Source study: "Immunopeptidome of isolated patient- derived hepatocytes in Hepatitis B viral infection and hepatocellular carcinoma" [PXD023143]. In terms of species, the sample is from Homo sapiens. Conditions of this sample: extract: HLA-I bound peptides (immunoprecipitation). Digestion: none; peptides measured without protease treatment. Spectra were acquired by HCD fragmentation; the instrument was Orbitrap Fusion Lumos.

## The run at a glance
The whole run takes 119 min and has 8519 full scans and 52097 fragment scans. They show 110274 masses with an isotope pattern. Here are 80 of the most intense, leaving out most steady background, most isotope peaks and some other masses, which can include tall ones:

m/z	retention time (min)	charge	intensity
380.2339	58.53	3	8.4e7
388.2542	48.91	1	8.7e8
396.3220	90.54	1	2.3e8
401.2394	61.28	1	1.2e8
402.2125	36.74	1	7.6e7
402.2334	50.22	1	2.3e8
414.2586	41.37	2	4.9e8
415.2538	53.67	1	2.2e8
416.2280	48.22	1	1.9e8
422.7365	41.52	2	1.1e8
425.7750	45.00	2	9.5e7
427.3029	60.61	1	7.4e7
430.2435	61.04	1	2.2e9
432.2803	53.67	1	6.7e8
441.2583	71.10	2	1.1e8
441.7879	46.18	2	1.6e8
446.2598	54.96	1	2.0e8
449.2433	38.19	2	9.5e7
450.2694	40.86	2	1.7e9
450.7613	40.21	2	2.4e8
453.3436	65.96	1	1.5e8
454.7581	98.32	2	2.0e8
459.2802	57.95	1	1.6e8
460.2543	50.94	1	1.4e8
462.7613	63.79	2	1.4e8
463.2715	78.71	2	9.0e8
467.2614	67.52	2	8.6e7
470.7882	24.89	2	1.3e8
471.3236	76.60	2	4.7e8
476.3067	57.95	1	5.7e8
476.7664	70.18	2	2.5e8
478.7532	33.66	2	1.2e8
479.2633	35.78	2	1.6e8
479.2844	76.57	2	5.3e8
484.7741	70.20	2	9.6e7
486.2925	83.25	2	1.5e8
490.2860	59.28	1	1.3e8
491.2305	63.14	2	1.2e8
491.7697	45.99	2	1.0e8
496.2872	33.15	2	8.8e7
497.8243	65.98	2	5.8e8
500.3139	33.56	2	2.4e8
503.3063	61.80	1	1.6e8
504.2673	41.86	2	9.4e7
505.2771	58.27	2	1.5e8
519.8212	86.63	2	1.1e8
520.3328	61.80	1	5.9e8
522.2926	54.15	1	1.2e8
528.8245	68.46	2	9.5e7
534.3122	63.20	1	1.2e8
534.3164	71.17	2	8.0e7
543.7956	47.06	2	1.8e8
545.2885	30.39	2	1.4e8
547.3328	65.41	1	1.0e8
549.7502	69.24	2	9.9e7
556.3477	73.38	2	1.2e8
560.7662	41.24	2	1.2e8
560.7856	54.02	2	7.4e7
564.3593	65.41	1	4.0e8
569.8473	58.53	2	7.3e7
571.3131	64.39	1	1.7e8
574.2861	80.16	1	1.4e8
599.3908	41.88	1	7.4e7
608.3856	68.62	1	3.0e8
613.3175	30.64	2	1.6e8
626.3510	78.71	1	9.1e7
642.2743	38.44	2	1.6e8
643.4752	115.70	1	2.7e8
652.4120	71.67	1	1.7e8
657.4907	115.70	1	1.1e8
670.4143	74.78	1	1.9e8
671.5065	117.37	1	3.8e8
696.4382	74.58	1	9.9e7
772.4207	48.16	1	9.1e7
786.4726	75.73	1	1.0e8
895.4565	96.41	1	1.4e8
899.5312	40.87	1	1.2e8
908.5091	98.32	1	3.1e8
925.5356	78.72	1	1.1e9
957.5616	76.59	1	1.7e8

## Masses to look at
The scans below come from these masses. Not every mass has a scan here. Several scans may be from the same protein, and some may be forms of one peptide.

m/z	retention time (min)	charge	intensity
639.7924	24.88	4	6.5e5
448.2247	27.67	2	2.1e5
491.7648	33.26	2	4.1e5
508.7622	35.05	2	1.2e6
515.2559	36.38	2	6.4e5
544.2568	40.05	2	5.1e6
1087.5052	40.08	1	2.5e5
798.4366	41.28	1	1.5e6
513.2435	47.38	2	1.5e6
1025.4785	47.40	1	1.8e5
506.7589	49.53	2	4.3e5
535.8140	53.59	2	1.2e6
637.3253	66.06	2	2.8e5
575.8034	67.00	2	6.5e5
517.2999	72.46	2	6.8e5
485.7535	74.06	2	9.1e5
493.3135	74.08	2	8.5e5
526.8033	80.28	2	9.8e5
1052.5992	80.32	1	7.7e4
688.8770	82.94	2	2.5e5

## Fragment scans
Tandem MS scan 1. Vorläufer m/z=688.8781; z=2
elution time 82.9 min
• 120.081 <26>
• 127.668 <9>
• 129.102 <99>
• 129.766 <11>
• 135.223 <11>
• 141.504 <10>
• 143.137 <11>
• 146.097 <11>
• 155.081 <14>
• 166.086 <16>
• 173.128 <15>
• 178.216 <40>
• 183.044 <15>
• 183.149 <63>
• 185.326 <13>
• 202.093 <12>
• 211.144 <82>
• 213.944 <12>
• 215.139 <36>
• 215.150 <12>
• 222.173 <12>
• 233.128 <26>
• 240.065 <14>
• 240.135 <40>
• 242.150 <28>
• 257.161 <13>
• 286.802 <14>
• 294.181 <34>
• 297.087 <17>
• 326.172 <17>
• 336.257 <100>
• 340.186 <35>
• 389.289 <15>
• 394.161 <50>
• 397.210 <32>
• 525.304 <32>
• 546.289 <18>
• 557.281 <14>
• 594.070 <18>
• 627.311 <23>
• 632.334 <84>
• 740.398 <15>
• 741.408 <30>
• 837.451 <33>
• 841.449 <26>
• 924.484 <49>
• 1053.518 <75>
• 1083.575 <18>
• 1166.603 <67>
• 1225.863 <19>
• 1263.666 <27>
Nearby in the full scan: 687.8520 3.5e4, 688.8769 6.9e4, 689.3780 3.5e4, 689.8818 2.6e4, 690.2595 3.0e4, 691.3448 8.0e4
Assignments: y1 (166.086), y2 (294.181), y7 (837.451), y8 (924.484), y9 (1053.518), y10 (1166.603), y11 (1263.666), y11++ (632.334), b2 (211.144), b8 (841.449), b10 (1083.575), a2 (183.149), int. PLE (340.186), int. PGIE (397.210), int. PGIEK (525.304), F immonium (120.081)
Candidates, best first:
1. LPLESFPGIEKF, 0.98
Protein: Flavin-containing monooxygenase 5 (FMO5, P49326)

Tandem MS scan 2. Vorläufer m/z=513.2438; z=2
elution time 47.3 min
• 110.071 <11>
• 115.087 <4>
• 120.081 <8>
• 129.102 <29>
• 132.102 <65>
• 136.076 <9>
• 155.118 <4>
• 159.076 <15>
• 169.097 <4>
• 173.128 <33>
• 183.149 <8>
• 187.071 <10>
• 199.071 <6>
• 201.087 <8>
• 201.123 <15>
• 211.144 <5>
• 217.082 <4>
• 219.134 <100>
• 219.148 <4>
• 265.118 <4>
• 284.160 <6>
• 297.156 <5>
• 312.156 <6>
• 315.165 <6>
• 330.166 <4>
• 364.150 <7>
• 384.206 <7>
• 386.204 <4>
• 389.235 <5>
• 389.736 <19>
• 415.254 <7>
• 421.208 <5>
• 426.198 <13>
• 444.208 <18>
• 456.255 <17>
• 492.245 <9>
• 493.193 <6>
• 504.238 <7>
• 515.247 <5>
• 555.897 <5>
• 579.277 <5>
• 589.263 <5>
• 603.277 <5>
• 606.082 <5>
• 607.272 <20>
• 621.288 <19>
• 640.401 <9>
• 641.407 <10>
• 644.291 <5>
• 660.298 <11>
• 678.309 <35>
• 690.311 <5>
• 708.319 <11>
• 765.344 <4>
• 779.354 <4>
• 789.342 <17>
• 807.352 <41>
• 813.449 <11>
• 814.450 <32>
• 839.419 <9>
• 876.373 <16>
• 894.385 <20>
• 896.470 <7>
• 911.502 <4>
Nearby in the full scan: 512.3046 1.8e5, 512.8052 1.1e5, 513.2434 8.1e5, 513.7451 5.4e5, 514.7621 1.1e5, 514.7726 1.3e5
Assignments: y1 (132.102), y2 (219.134), y7 (839.419), b2 (187.071), b3 (315.165), b4 (444.208), b5 (607.272), b6 (678.309), b7 (807.352), b8 (894.385), y2-H2O (201.123), y3-H2O (330.166), b3-H2O (297.156), b4-H2O (426.198), b5-H2O (589.263), b6-H2O (660.298), b7-H2O (789.342), b8-H2O (876.373), a2 (159.076), a5 (579.277), a7 (779.354), prec-H2O++ (504.238), int. ES-H2O (199.071), int. AE (201.087), int. ES (217.082), int. EYA (364.150), int. KEY (421.208), int. AKEY (492.245), int. EYAE (493.193), Y immonium (136.076)
Candidates, best first:
1. DAKEYAESI, 0.99
Protein: Ras-related protein Rab-31 (RAB31, Q13636)

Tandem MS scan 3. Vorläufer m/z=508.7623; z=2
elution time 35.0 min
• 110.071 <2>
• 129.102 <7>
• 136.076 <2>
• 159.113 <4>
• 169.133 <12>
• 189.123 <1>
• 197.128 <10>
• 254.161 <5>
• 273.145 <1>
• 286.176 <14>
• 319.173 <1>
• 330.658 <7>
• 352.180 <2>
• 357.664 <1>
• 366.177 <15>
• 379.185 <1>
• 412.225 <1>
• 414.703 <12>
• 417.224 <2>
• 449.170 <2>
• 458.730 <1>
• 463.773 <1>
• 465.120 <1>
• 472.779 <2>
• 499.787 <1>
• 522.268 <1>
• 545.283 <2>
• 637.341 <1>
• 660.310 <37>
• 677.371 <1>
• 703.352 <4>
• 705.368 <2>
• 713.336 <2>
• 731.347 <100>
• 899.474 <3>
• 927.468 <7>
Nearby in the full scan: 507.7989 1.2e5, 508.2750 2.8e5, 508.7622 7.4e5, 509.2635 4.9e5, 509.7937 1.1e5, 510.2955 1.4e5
Assignments: y2 (189.123), y3 (286.176), b2 (254.161), b3 (417.224), b4 (545.283), b4++ (273.145), b5 (660.310), b5++ (330.658), b6 (731.347), b6++ (366.177), b7++ (414.703), b8 (927.468), b6-H2O (713.336), b6-NH3++ (357.664), a6 (703.352), a8 (899.474), int. PV-CO (169.133), int. PV (197.128), Y immonium (136.076)
Candidates, best first:
1. RPYQDAPVA, 0.99
Protein: Sialic acid-binding Ig-like lectin 8 (SIGLEC8, Q9NYZ4)

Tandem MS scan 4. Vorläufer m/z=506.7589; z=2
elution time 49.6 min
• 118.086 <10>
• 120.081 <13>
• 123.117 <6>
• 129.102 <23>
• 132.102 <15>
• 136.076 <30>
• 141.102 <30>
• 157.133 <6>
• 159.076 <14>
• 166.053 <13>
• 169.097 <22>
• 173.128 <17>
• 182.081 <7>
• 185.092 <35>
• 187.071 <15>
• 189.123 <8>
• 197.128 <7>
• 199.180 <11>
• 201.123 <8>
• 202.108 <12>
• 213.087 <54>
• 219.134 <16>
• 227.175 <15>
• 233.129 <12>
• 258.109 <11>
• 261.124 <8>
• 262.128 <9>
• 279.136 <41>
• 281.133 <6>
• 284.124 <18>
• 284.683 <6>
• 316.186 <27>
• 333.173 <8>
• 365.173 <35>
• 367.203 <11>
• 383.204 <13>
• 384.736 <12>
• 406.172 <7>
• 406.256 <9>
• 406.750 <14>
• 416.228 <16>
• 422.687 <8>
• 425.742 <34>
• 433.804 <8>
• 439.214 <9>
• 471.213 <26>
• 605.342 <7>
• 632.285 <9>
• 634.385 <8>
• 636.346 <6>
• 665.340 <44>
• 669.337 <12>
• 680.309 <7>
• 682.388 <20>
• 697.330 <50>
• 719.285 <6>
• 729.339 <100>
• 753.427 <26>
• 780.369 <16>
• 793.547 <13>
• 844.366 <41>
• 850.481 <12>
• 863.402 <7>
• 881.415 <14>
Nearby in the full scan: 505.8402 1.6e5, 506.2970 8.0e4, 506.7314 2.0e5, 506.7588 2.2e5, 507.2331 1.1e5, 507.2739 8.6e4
Assignments: y1 (132.102), y2 (219.134), y3 (316.186), b6 (697.330), b8 (881.415), y2-H2O (201.123), b6-NH3 (680.309), b8-H2O (863.402), a6 (669.337), Y immonium (136.076)
Candidates, best first:
1. KYNGYAPSI, 0.80
2. ADPLWGGPSL, 0.10
More than one sequence is compatible with the scan.
Protein: Tyrosine aminotransferase (TAT, P17735), if the peptide is right

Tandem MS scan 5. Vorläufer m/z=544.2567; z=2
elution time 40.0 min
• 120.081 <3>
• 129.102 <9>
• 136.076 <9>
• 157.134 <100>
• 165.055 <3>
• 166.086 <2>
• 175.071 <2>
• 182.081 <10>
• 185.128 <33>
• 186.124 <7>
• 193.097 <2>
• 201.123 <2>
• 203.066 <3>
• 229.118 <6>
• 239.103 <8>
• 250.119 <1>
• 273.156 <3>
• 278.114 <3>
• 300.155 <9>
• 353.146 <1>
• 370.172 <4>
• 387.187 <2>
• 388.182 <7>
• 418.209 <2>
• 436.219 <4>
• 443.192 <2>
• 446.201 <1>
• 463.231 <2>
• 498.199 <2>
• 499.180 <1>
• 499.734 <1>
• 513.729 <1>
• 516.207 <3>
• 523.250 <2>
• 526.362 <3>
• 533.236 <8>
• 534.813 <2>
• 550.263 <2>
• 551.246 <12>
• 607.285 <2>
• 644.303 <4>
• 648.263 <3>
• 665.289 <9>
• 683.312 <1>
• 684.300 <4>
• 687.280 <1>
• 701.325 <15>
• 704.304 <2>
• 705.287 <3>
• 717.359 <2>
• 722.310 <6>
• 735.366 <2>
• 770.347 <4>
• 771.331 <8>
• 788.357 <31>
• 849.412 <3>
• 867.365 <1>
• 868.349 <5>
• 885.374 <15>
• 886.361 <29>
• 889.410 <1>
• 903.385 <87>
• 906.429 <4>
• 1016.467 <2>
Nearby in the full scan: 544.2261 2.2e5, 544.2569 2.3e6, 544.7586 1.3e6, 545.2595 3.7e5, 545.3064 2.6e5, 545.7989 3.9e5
Assignments: y1 (182.081), y2 (239.103), y3 (353.146), y4 (516.207), y5 (644.303), y6 (701.325), y7 (788.357), y8 (903.385), y9 (1016.467), b2 (185.128), b3 (300.155), b4 (387.187), b7 (735.366), b8 (849.412), b9 (906.429), y4-H2O (498.199), y4-NH3 (499.180), y6-NH3 (684.300), y7-H2O (770.347), y7-NH3 (771.331), y8-H2O (885.374), y8-NH3 (886.361), y8-H2O++ (443.192), y9-H2O++ (499.734), b7-H2O (717.359), b9-NH3 (889.410), a2 (157.134), int. DS-CO (175.071), int. GK (186.124), int. LD-CO (201.123), int. DS (203.066), int. LD (229.118), int. YN-CO (250.119), int. SGK (273.156), int. YN (278.114), int. DSGK (388.182), int. SGKY (436.219), int. GKYN (463.231), Y immonium (136.076)
Candidates, best first:
1. ALDSGKYNGY, 0.99
Protein: Tyrosine aminotransferase (TAT, P17735)

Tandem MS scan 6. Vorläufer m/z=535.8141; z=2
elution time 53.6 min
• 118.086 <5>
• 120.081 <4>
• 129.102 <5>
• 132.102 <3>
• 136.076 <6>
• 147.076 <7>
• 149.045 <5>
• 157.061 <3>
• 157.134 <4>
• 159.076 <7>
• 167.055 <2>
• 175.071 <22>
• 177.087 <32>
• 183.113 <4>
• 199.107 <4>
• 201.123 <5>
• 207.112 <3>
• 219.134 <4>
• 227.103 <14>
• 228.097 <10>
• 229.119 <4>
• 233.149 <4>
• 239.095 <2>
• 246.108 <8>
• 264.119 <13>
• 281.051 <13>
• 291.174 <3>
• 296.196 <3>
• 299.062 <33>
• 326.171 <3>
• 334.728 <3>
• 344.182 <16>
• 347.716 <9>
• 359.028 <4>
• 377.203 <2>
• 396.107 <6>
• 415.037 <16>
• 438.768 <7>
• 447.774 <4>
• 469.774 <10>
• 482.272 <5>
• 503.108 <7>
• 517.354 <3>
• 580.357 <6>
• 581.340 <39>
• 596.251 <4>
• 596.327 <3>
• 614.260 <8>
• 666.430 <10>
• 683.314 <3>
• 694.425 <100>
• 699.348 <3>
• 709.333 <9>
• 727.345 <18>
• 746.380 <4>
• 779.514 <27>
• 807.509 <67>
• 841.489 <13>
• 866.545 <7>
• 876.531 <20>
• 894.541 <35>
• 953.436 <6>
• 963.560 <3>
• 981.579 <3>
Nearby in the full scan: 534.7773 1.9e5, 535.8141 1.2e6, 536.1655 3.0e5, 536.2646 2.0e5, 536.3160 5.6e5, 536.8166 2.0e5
Assignments: y2 (177.087), y3 (264.119), y4 (377.203), b4 (482.272), b5 (581.340), b5++ (291.174), b6 (694.425), b6++ (347.716), b7 (807.509), b8 (894.541), b8++ (447.774), b9 (981.579), y2-H2O (159.076), y3-H2O (246.108), b8-H2O (876.531), b8-H2O++ (438.768), b9-H2O (963.560), a6 (666.430), a7 (779.514), a8 (866.545), int. SS-CO (147.076), int. SS-H2O (157.061), int. SS (175.071), int. IS-H2O (183.113), int. IS (201.123), int. VE (229.119), int. PVE (326.171)
Candidates, best first:
1. RPVEVIISSA, 0.99
Protein: Phospholipase A and acyltransferase 4 (PLAAT4, Q9UL19)

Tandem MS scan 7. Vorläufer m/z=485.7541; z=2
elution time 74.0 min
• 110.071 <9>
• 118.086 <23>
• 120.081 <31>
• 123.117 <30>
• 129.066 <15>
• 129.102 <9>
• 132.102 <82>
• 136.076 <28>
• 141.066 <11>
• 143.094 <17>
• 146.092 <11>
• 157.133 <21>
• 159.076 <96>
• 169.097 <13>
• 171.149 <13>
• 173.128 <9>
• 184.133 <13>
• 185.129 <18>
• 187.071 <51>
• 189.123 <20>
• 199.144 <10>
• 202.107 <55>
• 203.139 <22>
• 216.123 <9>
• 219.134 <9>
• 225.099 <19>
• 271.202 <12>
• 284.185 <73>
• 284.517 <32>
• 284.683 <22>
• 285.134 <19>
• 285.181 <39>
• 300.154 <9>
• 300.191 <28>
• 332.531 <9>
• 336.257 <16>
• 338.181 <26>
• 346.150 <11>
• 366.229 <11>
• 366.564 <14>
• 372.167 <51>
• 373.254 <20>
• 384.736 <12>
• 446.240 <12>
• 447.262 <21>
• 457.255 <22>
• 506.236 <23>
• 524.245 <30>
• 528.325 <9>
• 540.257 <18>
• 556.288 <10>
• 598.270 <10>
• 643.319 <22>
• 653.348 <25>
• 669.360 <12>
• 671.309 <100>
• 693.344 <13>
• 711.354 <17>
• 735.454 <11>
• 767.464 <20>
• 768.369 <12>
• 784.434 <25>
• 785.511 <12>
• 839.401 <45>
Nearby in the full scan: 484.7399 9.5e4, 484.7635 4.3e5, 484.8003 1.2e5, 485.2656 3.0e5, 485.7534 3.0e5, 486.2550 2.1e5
Assignments: y1 (132.102), y2 (203.139), y3 (300.191), y4 (447.262), y7 (784.434), b2 (187.071), b3 (300.154), b5 (524.245), b6 (671.309), b7 (768.369), b8 (839.401), y2-H2O (185.129), y6-H2O (653.348), b5-H2O (506.236), a2 (159.076), a6 (643.319), int. PA (169.097), int. SH (225.099), int. HF (285.134), int. LSH (338.181), int. SHF (372.167), H immonium (110.071), F immonium (120.081)
Candidates, best first:
1. DALSHFPAL, 0.99
Protein: Importin subunit alpha-3 (KPNA4, O00629)

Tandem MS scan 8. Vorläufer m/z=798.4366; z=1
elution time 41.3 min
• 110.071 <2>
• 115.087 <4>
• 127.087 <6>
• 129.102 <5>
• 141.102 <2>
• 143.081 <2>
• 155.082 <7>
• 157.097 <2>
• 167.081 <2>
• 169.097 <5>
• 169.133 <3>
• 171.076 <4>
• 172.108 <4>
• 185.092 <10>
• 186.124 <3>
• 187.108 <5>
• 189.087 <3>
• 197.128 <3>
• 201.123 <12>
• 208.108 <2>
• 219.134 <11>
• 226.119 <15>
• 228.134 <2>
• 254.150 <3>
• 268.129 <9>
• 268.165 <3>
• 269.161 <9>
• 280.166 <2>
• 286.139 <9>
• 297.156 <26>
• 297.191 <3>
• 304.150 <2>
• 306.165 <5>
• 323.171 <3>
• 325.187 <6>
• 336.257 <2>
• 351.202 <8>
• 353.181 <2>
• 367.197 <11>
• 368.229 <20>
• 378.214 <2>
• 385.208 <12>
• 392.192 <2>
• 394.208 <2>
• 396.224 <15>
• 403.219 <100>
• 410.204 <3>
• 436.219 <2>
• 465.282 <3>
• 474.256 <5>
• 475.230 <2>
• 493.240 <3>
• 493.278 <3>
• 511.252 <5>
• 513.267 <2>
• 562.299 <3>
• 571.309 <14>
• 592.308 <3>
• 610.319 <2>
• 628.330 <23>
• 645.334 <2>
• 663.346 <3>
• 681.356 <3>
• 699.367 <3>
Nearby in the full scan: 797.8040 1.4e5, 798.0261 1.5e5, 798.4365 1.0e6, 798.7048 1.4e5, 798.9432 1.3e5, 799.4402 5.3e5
Assignments: y2 (219.134), y3 (306.165), y4 (403.219), y5 (474.256), y6 (571.309), y7 (628.330), y8 (699.367), b3 (228.134), b4 (325.187), b5 (396.224), b6 (493.278), b8 (681.356), y2-H2O (201.123), y4-H2O (385.208), y7-H2O (610.319), b5-H2O (378.214), b7-H2O (562.299), b8-H2O (663.346), a4 (297.191), a5 (368.229), a6 (465.282), int. GP-CO (127.087), int. PA-CO (141.102), int. GP (155.082), int. PS-CO (157.097), int. PS-H2O (167.081), int. PA (169.097), int. ST-H2O (171.076), int. PS (185.092), int. ST (189.087), int. AGP (226.119), int. PST-H2O (268.129), int. PST (286.139), int. AGPA (297.156), int. GPAP (323.171), int. PAPS (353.181)
Candidates, best first:
1. VAGPAPSTV, 0.99
Protein: Serine/threonine-protein kinase WNK1 (WNK1, Q9H4A3)

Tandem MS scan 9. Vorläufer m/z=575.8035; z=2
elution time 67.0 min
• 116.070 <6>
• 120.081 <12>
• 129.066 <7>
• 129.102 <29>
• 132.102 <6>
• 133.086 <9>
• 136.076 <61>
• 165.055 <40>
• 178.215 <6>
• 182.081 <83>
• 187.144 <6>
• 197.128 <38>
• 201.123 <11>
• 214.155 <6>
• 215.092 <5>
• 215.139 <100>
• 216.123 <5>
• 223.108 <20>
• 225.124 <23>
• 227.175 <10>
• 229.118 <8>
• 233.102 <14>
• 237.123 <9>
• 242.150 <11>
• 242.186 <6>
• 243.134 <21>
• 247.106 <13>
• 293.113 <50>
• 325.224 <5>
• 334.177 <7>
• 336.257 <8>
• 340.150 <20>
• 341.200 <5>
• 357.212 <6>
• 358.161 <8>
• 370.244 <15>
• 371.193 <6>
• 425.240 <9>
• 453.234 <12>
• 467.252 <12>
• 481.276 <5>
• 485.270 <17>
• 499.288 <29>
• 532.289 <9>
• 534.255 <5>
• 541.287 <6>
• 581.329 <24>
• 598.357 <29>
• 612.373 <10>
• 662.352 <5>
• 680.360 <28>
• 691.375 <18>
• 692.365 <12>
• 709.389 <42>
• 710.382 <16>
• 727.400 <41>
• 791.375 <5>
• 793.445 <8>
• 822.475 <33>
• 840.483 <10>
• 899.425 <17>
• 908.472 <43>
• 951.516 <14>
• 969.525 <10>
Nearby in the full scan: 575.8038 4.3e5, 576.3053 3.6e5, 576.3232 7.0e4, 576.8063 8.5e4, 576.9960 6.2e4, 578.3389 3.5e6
Assignments: y1 (182.081), y5 (680.360), y6 (793.445), y7 (908.472), b2 (243.134), b3 (358.161), b6 (727.400), b7 (840.483), b8 (969.525), b8++ (485.270), y2-H2O (293.113), y4-H2O (534.255), y5-H2O (662.352), b2-H2O (225.124), b3-H2O (340.150), b4-H2O (453.234), b5-H2O (581.329), b6-H2O (709.389), b7-H2O (822.475), b8-H2O (951.516), a2 (215.139), int. ID-CO (201.123), int. QL-CO (214.155), int. ID (229.118), int. QL (242.150), int. LK (242.186), int. DLK (357.212), int. LKQ (370.244), int. QLE (371.193), int. KQLE (499.288), Y immonium (136.076)
Candidates, best first:
1. EIDLKQLEY, 0.99
Protein: Tyrosine aminotransferase (TAT, P17735)

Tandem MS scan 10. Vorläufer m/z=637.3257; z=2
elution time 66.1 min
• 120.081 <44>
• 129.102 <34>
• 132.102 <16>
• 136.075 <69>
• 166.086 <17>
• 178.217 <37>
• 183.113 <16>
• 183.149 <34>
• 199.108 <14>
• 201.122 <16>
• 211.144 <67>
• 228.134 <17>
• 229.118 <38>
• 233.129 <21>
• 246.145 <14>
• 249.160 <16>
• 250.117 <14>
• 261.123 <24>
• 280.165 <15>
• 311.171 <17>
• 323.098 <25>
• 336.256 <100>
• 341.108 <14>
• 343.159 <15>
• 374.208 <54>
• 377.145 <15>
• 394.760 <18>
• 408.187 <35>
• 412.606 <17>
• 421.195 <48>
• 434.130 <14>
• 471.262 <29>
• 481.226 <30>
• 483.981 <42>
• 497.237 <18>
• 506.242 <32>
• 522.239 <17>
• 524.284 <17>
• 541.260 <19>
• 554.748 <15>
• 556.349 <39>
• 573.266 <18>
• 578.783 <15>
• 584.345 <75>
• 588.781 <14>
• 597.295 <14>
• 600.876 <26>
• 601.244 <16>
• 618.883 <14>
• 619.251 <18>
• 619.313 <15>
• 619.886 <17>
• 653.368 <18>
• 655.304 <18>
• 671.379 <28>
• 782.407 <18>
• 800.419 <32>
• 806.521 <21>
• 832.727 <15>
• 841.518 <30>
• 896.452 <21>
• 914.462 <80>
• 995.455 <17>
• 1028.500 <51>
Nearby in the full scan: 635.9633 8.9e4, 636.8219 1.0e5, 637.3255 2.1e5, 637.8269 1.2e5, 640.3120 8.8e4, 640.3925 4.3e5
Assignments: y2 (246.145), b2 (211.144), b3 (374.208), b4 (471.262), b5 (584.345), b6 (671.379), b7 (800.419), b8 (914.462), b9 (1028.500), y2-H2O (228.134), y2-NH3 (229.118), y3-NH3 (343.159), b6-H2O (653.368), b7-H2O (782.407), b8-H2O (896.452), a2 (183.149), a5 (556.349), int. PLSEN (541.260), int. PLSENN (655.304), Y immonium (136.075)
Candidates, best first:
1. IPYPLSENNQV, 0.80
2. PIYPLSENNQV, 0.20
The order of two neighbouring residues is in doubt.
Protein: Squalene monooxygenase (SQLE, Q14534), if the peptide is right

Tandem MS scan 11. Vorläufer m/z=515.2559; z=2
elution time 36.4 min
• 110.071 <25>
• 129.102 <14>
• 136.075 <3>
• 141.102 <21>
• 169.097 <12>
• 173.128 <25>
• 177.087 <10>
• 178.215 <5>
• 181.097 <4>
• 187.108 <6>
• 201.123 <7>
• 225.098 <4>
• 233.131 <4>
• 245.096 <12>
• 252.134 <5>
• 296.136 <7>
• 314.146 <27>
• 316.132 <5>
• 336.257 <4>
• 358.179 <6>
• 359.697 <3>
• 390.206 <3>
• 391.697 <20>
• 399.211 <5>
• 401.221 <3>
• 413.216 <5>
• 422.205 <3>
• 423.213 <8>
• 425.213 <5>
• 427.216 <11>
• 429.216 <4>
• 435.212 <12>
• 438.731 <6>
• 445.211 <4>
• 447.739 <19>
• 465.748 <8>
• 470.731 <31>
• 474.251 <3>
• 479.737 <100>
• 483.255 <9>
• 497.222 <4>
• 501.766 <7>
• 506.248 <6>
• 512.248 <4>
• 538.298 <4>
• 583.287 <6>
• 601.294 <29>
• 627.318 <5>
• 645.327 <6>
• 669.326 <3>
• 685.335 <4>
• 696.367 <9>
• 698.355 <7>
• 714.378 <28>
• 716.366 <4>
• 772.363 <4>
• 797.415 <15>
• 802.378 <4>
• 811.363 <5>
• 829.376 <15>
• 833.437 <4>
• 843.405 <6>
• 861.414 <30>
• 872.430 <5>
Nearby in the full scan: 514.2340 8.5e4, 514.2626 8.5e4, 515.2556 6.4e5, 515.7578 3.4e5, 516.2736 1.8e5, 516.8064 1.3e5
Assignments: y2 (177.087), y3 (314.146), y4 (413.216), y6 (601.294), y7 (714.378), y8 (861.414), y9++ (479.737), b2 (169.097), b3 (316.132), b4 (429.216), b7 (716.366), b8++ (427.216), b9++ (470.731), y3-H2O (296.136), y6-H2O (583.287), y7-H2O (696.367), y8-CH4SO (797.415), y8-H2O (843.405), y8-H2O++ (422.205), y9-CH4SO++ (447.739), b3-CH4SO (252.134), b7-H2O (698.355), a2 (141.102), a4 (401.221), prec-CH4SO++ (483.255), prec-H2O++ (506.248), int. LS-CO (173.128), int. LS (201.123), int. HS (225.098), int. PM[Oxidation] (245.096), int. PM[Oxidation]L (358.179), int. STVH (425.213), int. PM[Oxidation]LS (445.211), int. PM[Oxidation]LSTV (645.327), H immonium (110.071)
Candidates, best first:
1. APM[Oxidation]LSTVHSA, 0.99
Protein: Bcl-2-associated transcription factor 1 (BCLAF1, Q9NYF8)

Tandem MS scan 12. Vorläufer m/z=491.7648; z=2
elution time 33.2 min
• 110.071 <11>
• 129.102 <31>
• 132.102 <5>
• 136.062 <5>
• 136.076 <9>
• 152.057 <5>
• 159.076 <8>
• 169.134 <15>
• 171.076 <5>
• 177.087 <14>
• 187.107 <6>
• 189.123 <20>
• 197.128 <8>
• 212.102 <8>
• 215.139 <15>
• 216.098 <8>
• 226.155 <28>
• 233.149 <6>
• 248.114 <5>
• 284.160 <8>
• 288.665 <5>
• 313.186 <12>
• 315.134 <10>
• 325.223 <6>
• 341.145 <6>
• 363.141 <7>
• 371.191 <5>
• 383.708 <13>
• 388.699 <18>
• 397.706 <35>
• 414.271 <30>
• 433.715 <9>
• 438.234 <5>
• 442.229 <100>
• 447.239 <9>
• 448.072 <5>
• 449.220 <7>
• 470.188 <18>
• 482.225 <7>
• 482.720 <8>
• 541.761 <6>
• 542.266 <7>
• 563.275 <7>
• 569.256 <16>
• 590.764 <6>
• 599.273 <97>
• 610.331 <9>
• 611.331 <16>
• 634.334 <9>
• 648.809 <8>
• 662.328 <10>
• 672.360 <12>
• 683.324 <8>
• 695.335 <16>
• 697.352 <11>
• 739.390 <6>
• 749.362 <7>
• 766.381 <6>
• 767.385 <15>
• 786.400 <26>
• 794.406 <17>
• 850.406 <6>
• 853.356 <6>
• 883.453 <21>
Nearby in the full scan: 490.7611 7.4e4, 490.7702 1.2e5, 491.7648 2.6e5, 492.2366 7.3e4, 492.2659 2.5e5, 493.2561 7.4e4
Assignments: y2 (189.123), y4 (414.271), y6 (672.360), y7 (786.400), y8 (883.453), y8++ (442.229), b2 (197.128), b5 (569.256), b7 (794.406), b7++ (397.706), b8++ (447.239), y8-NH3++ (433.715), b7-H2O++ (388.699), b8-H2O++ (438.234), a2 (169.134), int. PKV (325.223), int. PNE (341.145), int. PNEE (470.188), int. PNEEPK (695.335)
Candidates, best first:
1. VPNEEPKVA, 0.99
Protein: Eukaryotic translation initiation factor 2A (EIF2A, Q9BY44)

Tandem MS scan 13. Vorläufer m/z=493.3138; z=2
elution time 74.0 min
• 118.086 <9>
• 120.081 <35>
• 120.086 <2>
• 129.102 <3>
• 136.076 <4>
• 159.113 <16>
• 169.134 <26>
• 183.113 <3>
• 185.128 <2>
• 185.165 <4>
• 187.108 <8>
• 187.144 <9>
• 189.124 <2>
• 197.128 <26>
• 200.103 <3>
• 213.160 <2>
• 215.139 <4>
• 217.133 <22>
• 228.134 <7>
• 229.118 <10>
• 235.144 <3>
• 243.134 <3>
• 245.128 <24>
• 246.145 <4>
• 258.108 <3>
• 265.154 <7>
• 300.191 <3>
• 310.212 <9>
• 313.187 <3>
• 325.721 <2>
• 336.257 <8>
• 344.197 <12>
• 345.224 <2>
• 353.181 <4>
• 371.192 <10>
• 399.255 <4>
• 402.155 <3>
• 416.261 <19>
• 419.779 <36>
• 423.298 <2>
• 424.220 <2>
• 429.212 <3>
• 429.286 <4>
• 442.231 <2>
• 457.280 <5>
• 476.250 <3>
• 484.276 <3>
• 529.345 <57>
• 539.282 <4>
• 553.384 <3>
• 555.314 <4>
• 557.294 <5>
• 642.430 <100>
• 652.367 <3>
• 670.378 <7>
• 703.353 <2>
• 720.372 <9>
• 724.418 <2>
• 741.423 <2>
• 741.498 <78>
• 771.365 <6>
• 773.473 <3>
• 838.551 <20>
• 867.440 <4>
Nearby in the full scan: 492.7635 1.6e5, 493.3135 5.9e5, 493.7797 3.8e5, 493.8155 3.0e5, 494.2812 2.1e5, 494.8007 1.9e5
Assignments: y2 (189.124), y3 (345.224), y4 (416.261), y5 (529.345), y6 (642.430), y7 (741.498), y8 (838.551), y8++ (419.779), b2 (245.128), b3 (344.197), b4 (457.280), b7++ (399.255), a2 (217.133), a4 (429.286), int. PV-CO (169.134), int. LA (185.128), int. VI-CO (185.165), int. PV (197.128), int. VI (213.160), int. PVI (310.212), int. PVIL (423.298), F immonium (120.081)
Candidates, best first:
1. FPVILARVA, 0.99
Protein: Leptin receptor gene-related protein (LEPROT, O15243)

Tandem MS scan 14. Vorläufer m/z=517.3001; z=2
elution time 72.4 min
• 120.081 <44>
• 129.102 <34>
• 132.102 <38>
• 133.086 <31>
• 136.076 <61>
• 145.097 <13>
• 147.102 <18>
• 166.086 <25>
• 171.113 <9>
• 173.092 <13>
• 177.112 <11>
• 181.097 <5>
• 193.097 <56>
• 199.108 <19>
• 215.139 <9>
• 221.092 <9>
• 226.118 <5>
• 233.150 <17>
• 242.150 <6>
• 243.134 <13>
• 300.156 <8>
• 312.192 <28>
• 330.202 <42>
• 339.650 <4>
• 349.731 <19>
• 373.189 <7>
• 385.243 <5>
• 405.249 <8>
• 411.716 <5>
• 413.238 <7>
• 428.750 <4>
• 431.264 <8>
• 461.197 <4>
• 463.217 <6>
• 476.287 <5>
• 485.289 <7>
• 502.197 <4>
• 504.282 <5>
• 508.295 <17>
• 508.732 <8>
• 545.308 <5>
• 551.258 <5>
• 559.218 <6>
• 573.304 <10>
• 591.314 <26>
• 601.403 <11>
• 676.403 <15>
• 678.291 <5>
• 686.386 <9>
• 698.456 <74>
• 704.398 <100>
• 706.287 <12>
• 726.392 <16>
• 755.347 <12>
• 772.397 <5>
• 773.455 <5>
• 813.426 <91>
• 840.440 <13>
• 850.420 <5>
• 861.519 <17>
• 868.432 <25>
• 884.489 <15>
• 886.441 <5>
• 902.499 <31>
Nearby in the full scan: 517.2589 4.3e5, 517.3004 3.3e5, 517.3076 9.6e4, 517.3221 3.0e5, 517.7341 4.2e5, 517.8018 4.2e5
Assignments: y1 (132.102), y2 (233.150), y3 (330.202), b3 (405.249), b4 (476.287), b5 (591.314), b6 (704.398), b8 (902.499), y2-H2O (215.139), y3-H2O (312.192), b5-H2O (573.304), b6-H2O (686.386), b8-H2O (884.489), a6 (676.403), prec-H2O++ (508.295), int. LAD (300.156), int. LADL (413.238), int. YLAD (463.217), Y immonium (136.076)
Candidates, best first:
1. KYLADLPTL, 0.99
Protein: Centrosomal protein of 85 kDa-like (CEP85L, Q5SZL2)
Another precursor seems to contribute: GYSSRFGLF (2+, m/z 517.26): y1 (166.086), b2 (221.092), b5 (551.258), y6 (726.392), b7 (755.347), y7 (813.426), b8 (868.432)

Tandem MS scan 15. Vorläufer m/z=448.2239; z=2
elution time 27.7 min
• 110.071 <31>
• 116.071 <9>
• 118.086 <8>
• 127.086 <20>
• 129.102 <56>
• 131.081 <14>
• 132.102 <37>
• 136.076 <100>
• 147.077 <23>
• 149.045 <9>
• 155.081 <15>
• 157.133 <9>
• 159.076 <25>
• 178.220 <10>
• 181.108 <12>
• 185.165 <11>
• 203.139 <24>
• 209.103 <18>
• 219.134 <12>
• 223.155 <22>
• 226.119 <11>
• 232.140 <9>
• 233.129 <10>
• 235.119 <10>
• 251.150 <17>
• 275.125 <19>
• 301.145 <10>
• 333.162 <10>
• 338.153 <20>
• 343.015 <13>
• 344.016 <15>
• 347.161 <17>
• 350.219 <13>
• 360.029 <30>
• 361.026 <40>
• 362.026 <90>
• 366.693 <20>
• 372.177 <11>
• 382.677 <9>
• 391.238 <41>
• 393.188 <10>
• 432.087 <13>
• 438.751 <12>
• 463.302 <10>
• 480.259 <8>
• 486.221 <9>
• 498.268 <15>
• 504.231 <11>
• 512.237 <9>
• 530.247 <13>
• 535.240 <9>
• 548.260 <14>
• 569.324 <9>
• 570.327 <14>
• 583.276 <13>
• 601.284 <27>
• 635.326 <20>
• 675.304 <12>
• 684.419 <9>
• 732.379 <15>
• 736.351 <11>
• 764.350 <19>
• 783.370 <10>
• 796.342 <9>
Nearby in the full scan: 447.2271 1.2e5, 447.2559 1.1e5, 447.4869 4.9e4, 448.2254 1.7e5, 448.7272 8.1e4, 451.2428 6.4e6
Assignments: y1 (132.102), y2 (203.139), y5 (498.268), y6 (635.326), y7 (732.379), y7++ (366.693), b4 (535.240), b6++ (347.161), b7 (764.350), b7++ (382.677), y5-H2O (480.259), b6-H2O (675.304), b6-H2O++ (338.153), a2 (233.129), a7 (736.351), int. PHH (372.177), int. PHHAS (530.247), int. PHHASA (601.284), H immonium (110.071), Y immonium (136.076)
Candidates, best first:
1. YPHHASAI, 0.95
Protein: Sickle tail protein homolog (KIAA1217, Q5T5P2)

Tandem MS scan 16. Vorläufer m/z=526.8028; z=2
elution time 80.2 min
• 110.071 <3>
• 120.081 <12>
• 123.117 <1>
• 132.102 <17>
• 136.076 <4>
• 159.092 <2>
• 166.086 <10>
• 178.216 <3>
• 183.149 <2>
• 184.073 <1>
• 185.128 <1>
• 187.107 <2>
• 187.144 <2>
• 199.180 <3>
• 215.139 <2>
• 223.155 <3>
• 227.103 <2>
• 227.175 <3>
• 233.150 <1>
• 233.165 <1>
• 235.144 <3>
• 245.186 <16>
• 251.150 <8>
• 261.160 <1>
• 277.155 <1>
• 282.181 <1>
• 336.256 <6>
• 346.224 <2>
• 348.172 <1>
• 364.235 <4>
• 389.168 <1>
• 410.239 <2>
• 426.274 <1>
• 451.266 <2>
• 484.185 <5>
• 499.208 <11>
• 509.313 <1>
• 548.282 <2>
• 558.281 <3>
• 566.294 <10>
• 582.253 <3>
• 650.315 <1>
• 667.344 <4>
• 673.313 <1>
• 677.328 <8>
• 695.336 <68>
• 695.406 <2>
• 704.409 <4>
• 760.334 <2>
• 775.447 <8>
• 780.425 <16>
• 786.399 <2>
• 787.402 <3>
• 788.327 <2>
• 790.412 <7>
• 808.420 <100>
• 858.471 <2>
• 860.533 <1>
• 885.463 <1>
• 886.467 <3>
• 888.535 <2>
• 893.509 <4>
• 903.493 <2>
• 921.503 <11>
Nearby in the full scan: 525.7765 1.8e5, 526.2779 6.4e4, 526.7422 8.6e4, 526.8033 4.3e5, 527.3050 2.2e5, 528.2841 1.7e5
Assignments: y1 (132.102), y2 (245.186), b2 (251.150), b3 (364.235), b4 (451.266), b5 (566.294), b6 (695.336), b6++ (348.172), b7 (808.420), b8 (921.503), y2-H2O (227.175), b3-H2O (346.224), b5-H2O (548.282), b6-H2O (677.328), b7-H2O (790.412), b8-H2O (903.493), a2 (223.155), a6 (667.344), a7 (780.425), a8 (893.509), H immonium (110.071)
Candidates, best first:
1. HLLSDELLL, 0.99
Protein: F-box/LRR-repeat protein 3 (FBXL3, Q9UKT7)

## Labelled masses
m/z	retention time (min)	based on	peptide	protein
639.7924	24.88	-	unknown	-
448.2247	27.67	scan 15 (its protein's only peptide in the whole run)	YPHHASAI	KIAA1217 (rests on one peptide)
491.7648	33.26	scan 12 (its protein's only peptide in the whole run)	VPNEEPKVA	EIF2A (rests on one peptide)
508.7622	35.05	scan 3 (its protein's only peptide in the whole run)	RPYQDAPVA	SIGLEC8 (rests on one peptide)
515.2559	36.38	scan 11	APM[Oxidation]LSTVHSA	BCLAF1
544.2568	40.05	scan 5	ALDSGKYNGY	TAT
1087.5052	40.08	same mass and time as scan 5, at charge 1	ALDSGKYNGY	TAT
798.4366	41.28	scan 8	VAGPAPSTV	WNK1
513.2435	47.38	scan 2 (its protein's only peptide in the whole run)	DAKEYAESI	RAB31 (rests on one peptide)
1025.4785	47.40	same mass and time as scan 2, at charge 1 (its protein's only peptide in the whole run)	DAKEYAESI	RAB31 (rests on one peptide)
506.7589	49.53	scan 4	KYNGYAPSI (uncertain)	TAT, if the peptide is right
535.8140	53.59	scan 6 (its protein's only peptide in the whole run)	RPVEVIISSA	PLAAT4 (rests on one peptide)
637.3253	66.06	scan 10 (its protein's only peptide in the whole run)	IPYPLSENNQV (uncertain)	SQLE, if the peptide is right (rests on one peptide)
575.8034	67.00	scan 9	EIDLKQLEY	TAT
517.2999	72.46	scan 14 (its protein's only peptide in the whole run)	KYLADLPTL	CEP85L (rests on one peptide)
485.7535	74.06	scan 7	DALSHFPAL	KPNA4
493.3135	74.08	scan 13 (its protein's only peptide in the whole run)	FPVILARVA	LEPROT (rests on one peptide)
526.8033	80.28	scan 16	HLLSDELLL	FBXL3
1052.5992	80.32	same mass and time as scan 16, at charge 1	HLLSDELLL	FBXL3
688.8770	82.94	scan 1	LPLESFPGIEKF	FMO5

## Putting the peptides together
- Scans 5 and 9: 2 peptides of Tyrosine aminotransferase (TAT, P17735). These scans cover residues 100-109 and 195-203 of its 454 residues. Scan 4 may belong here too.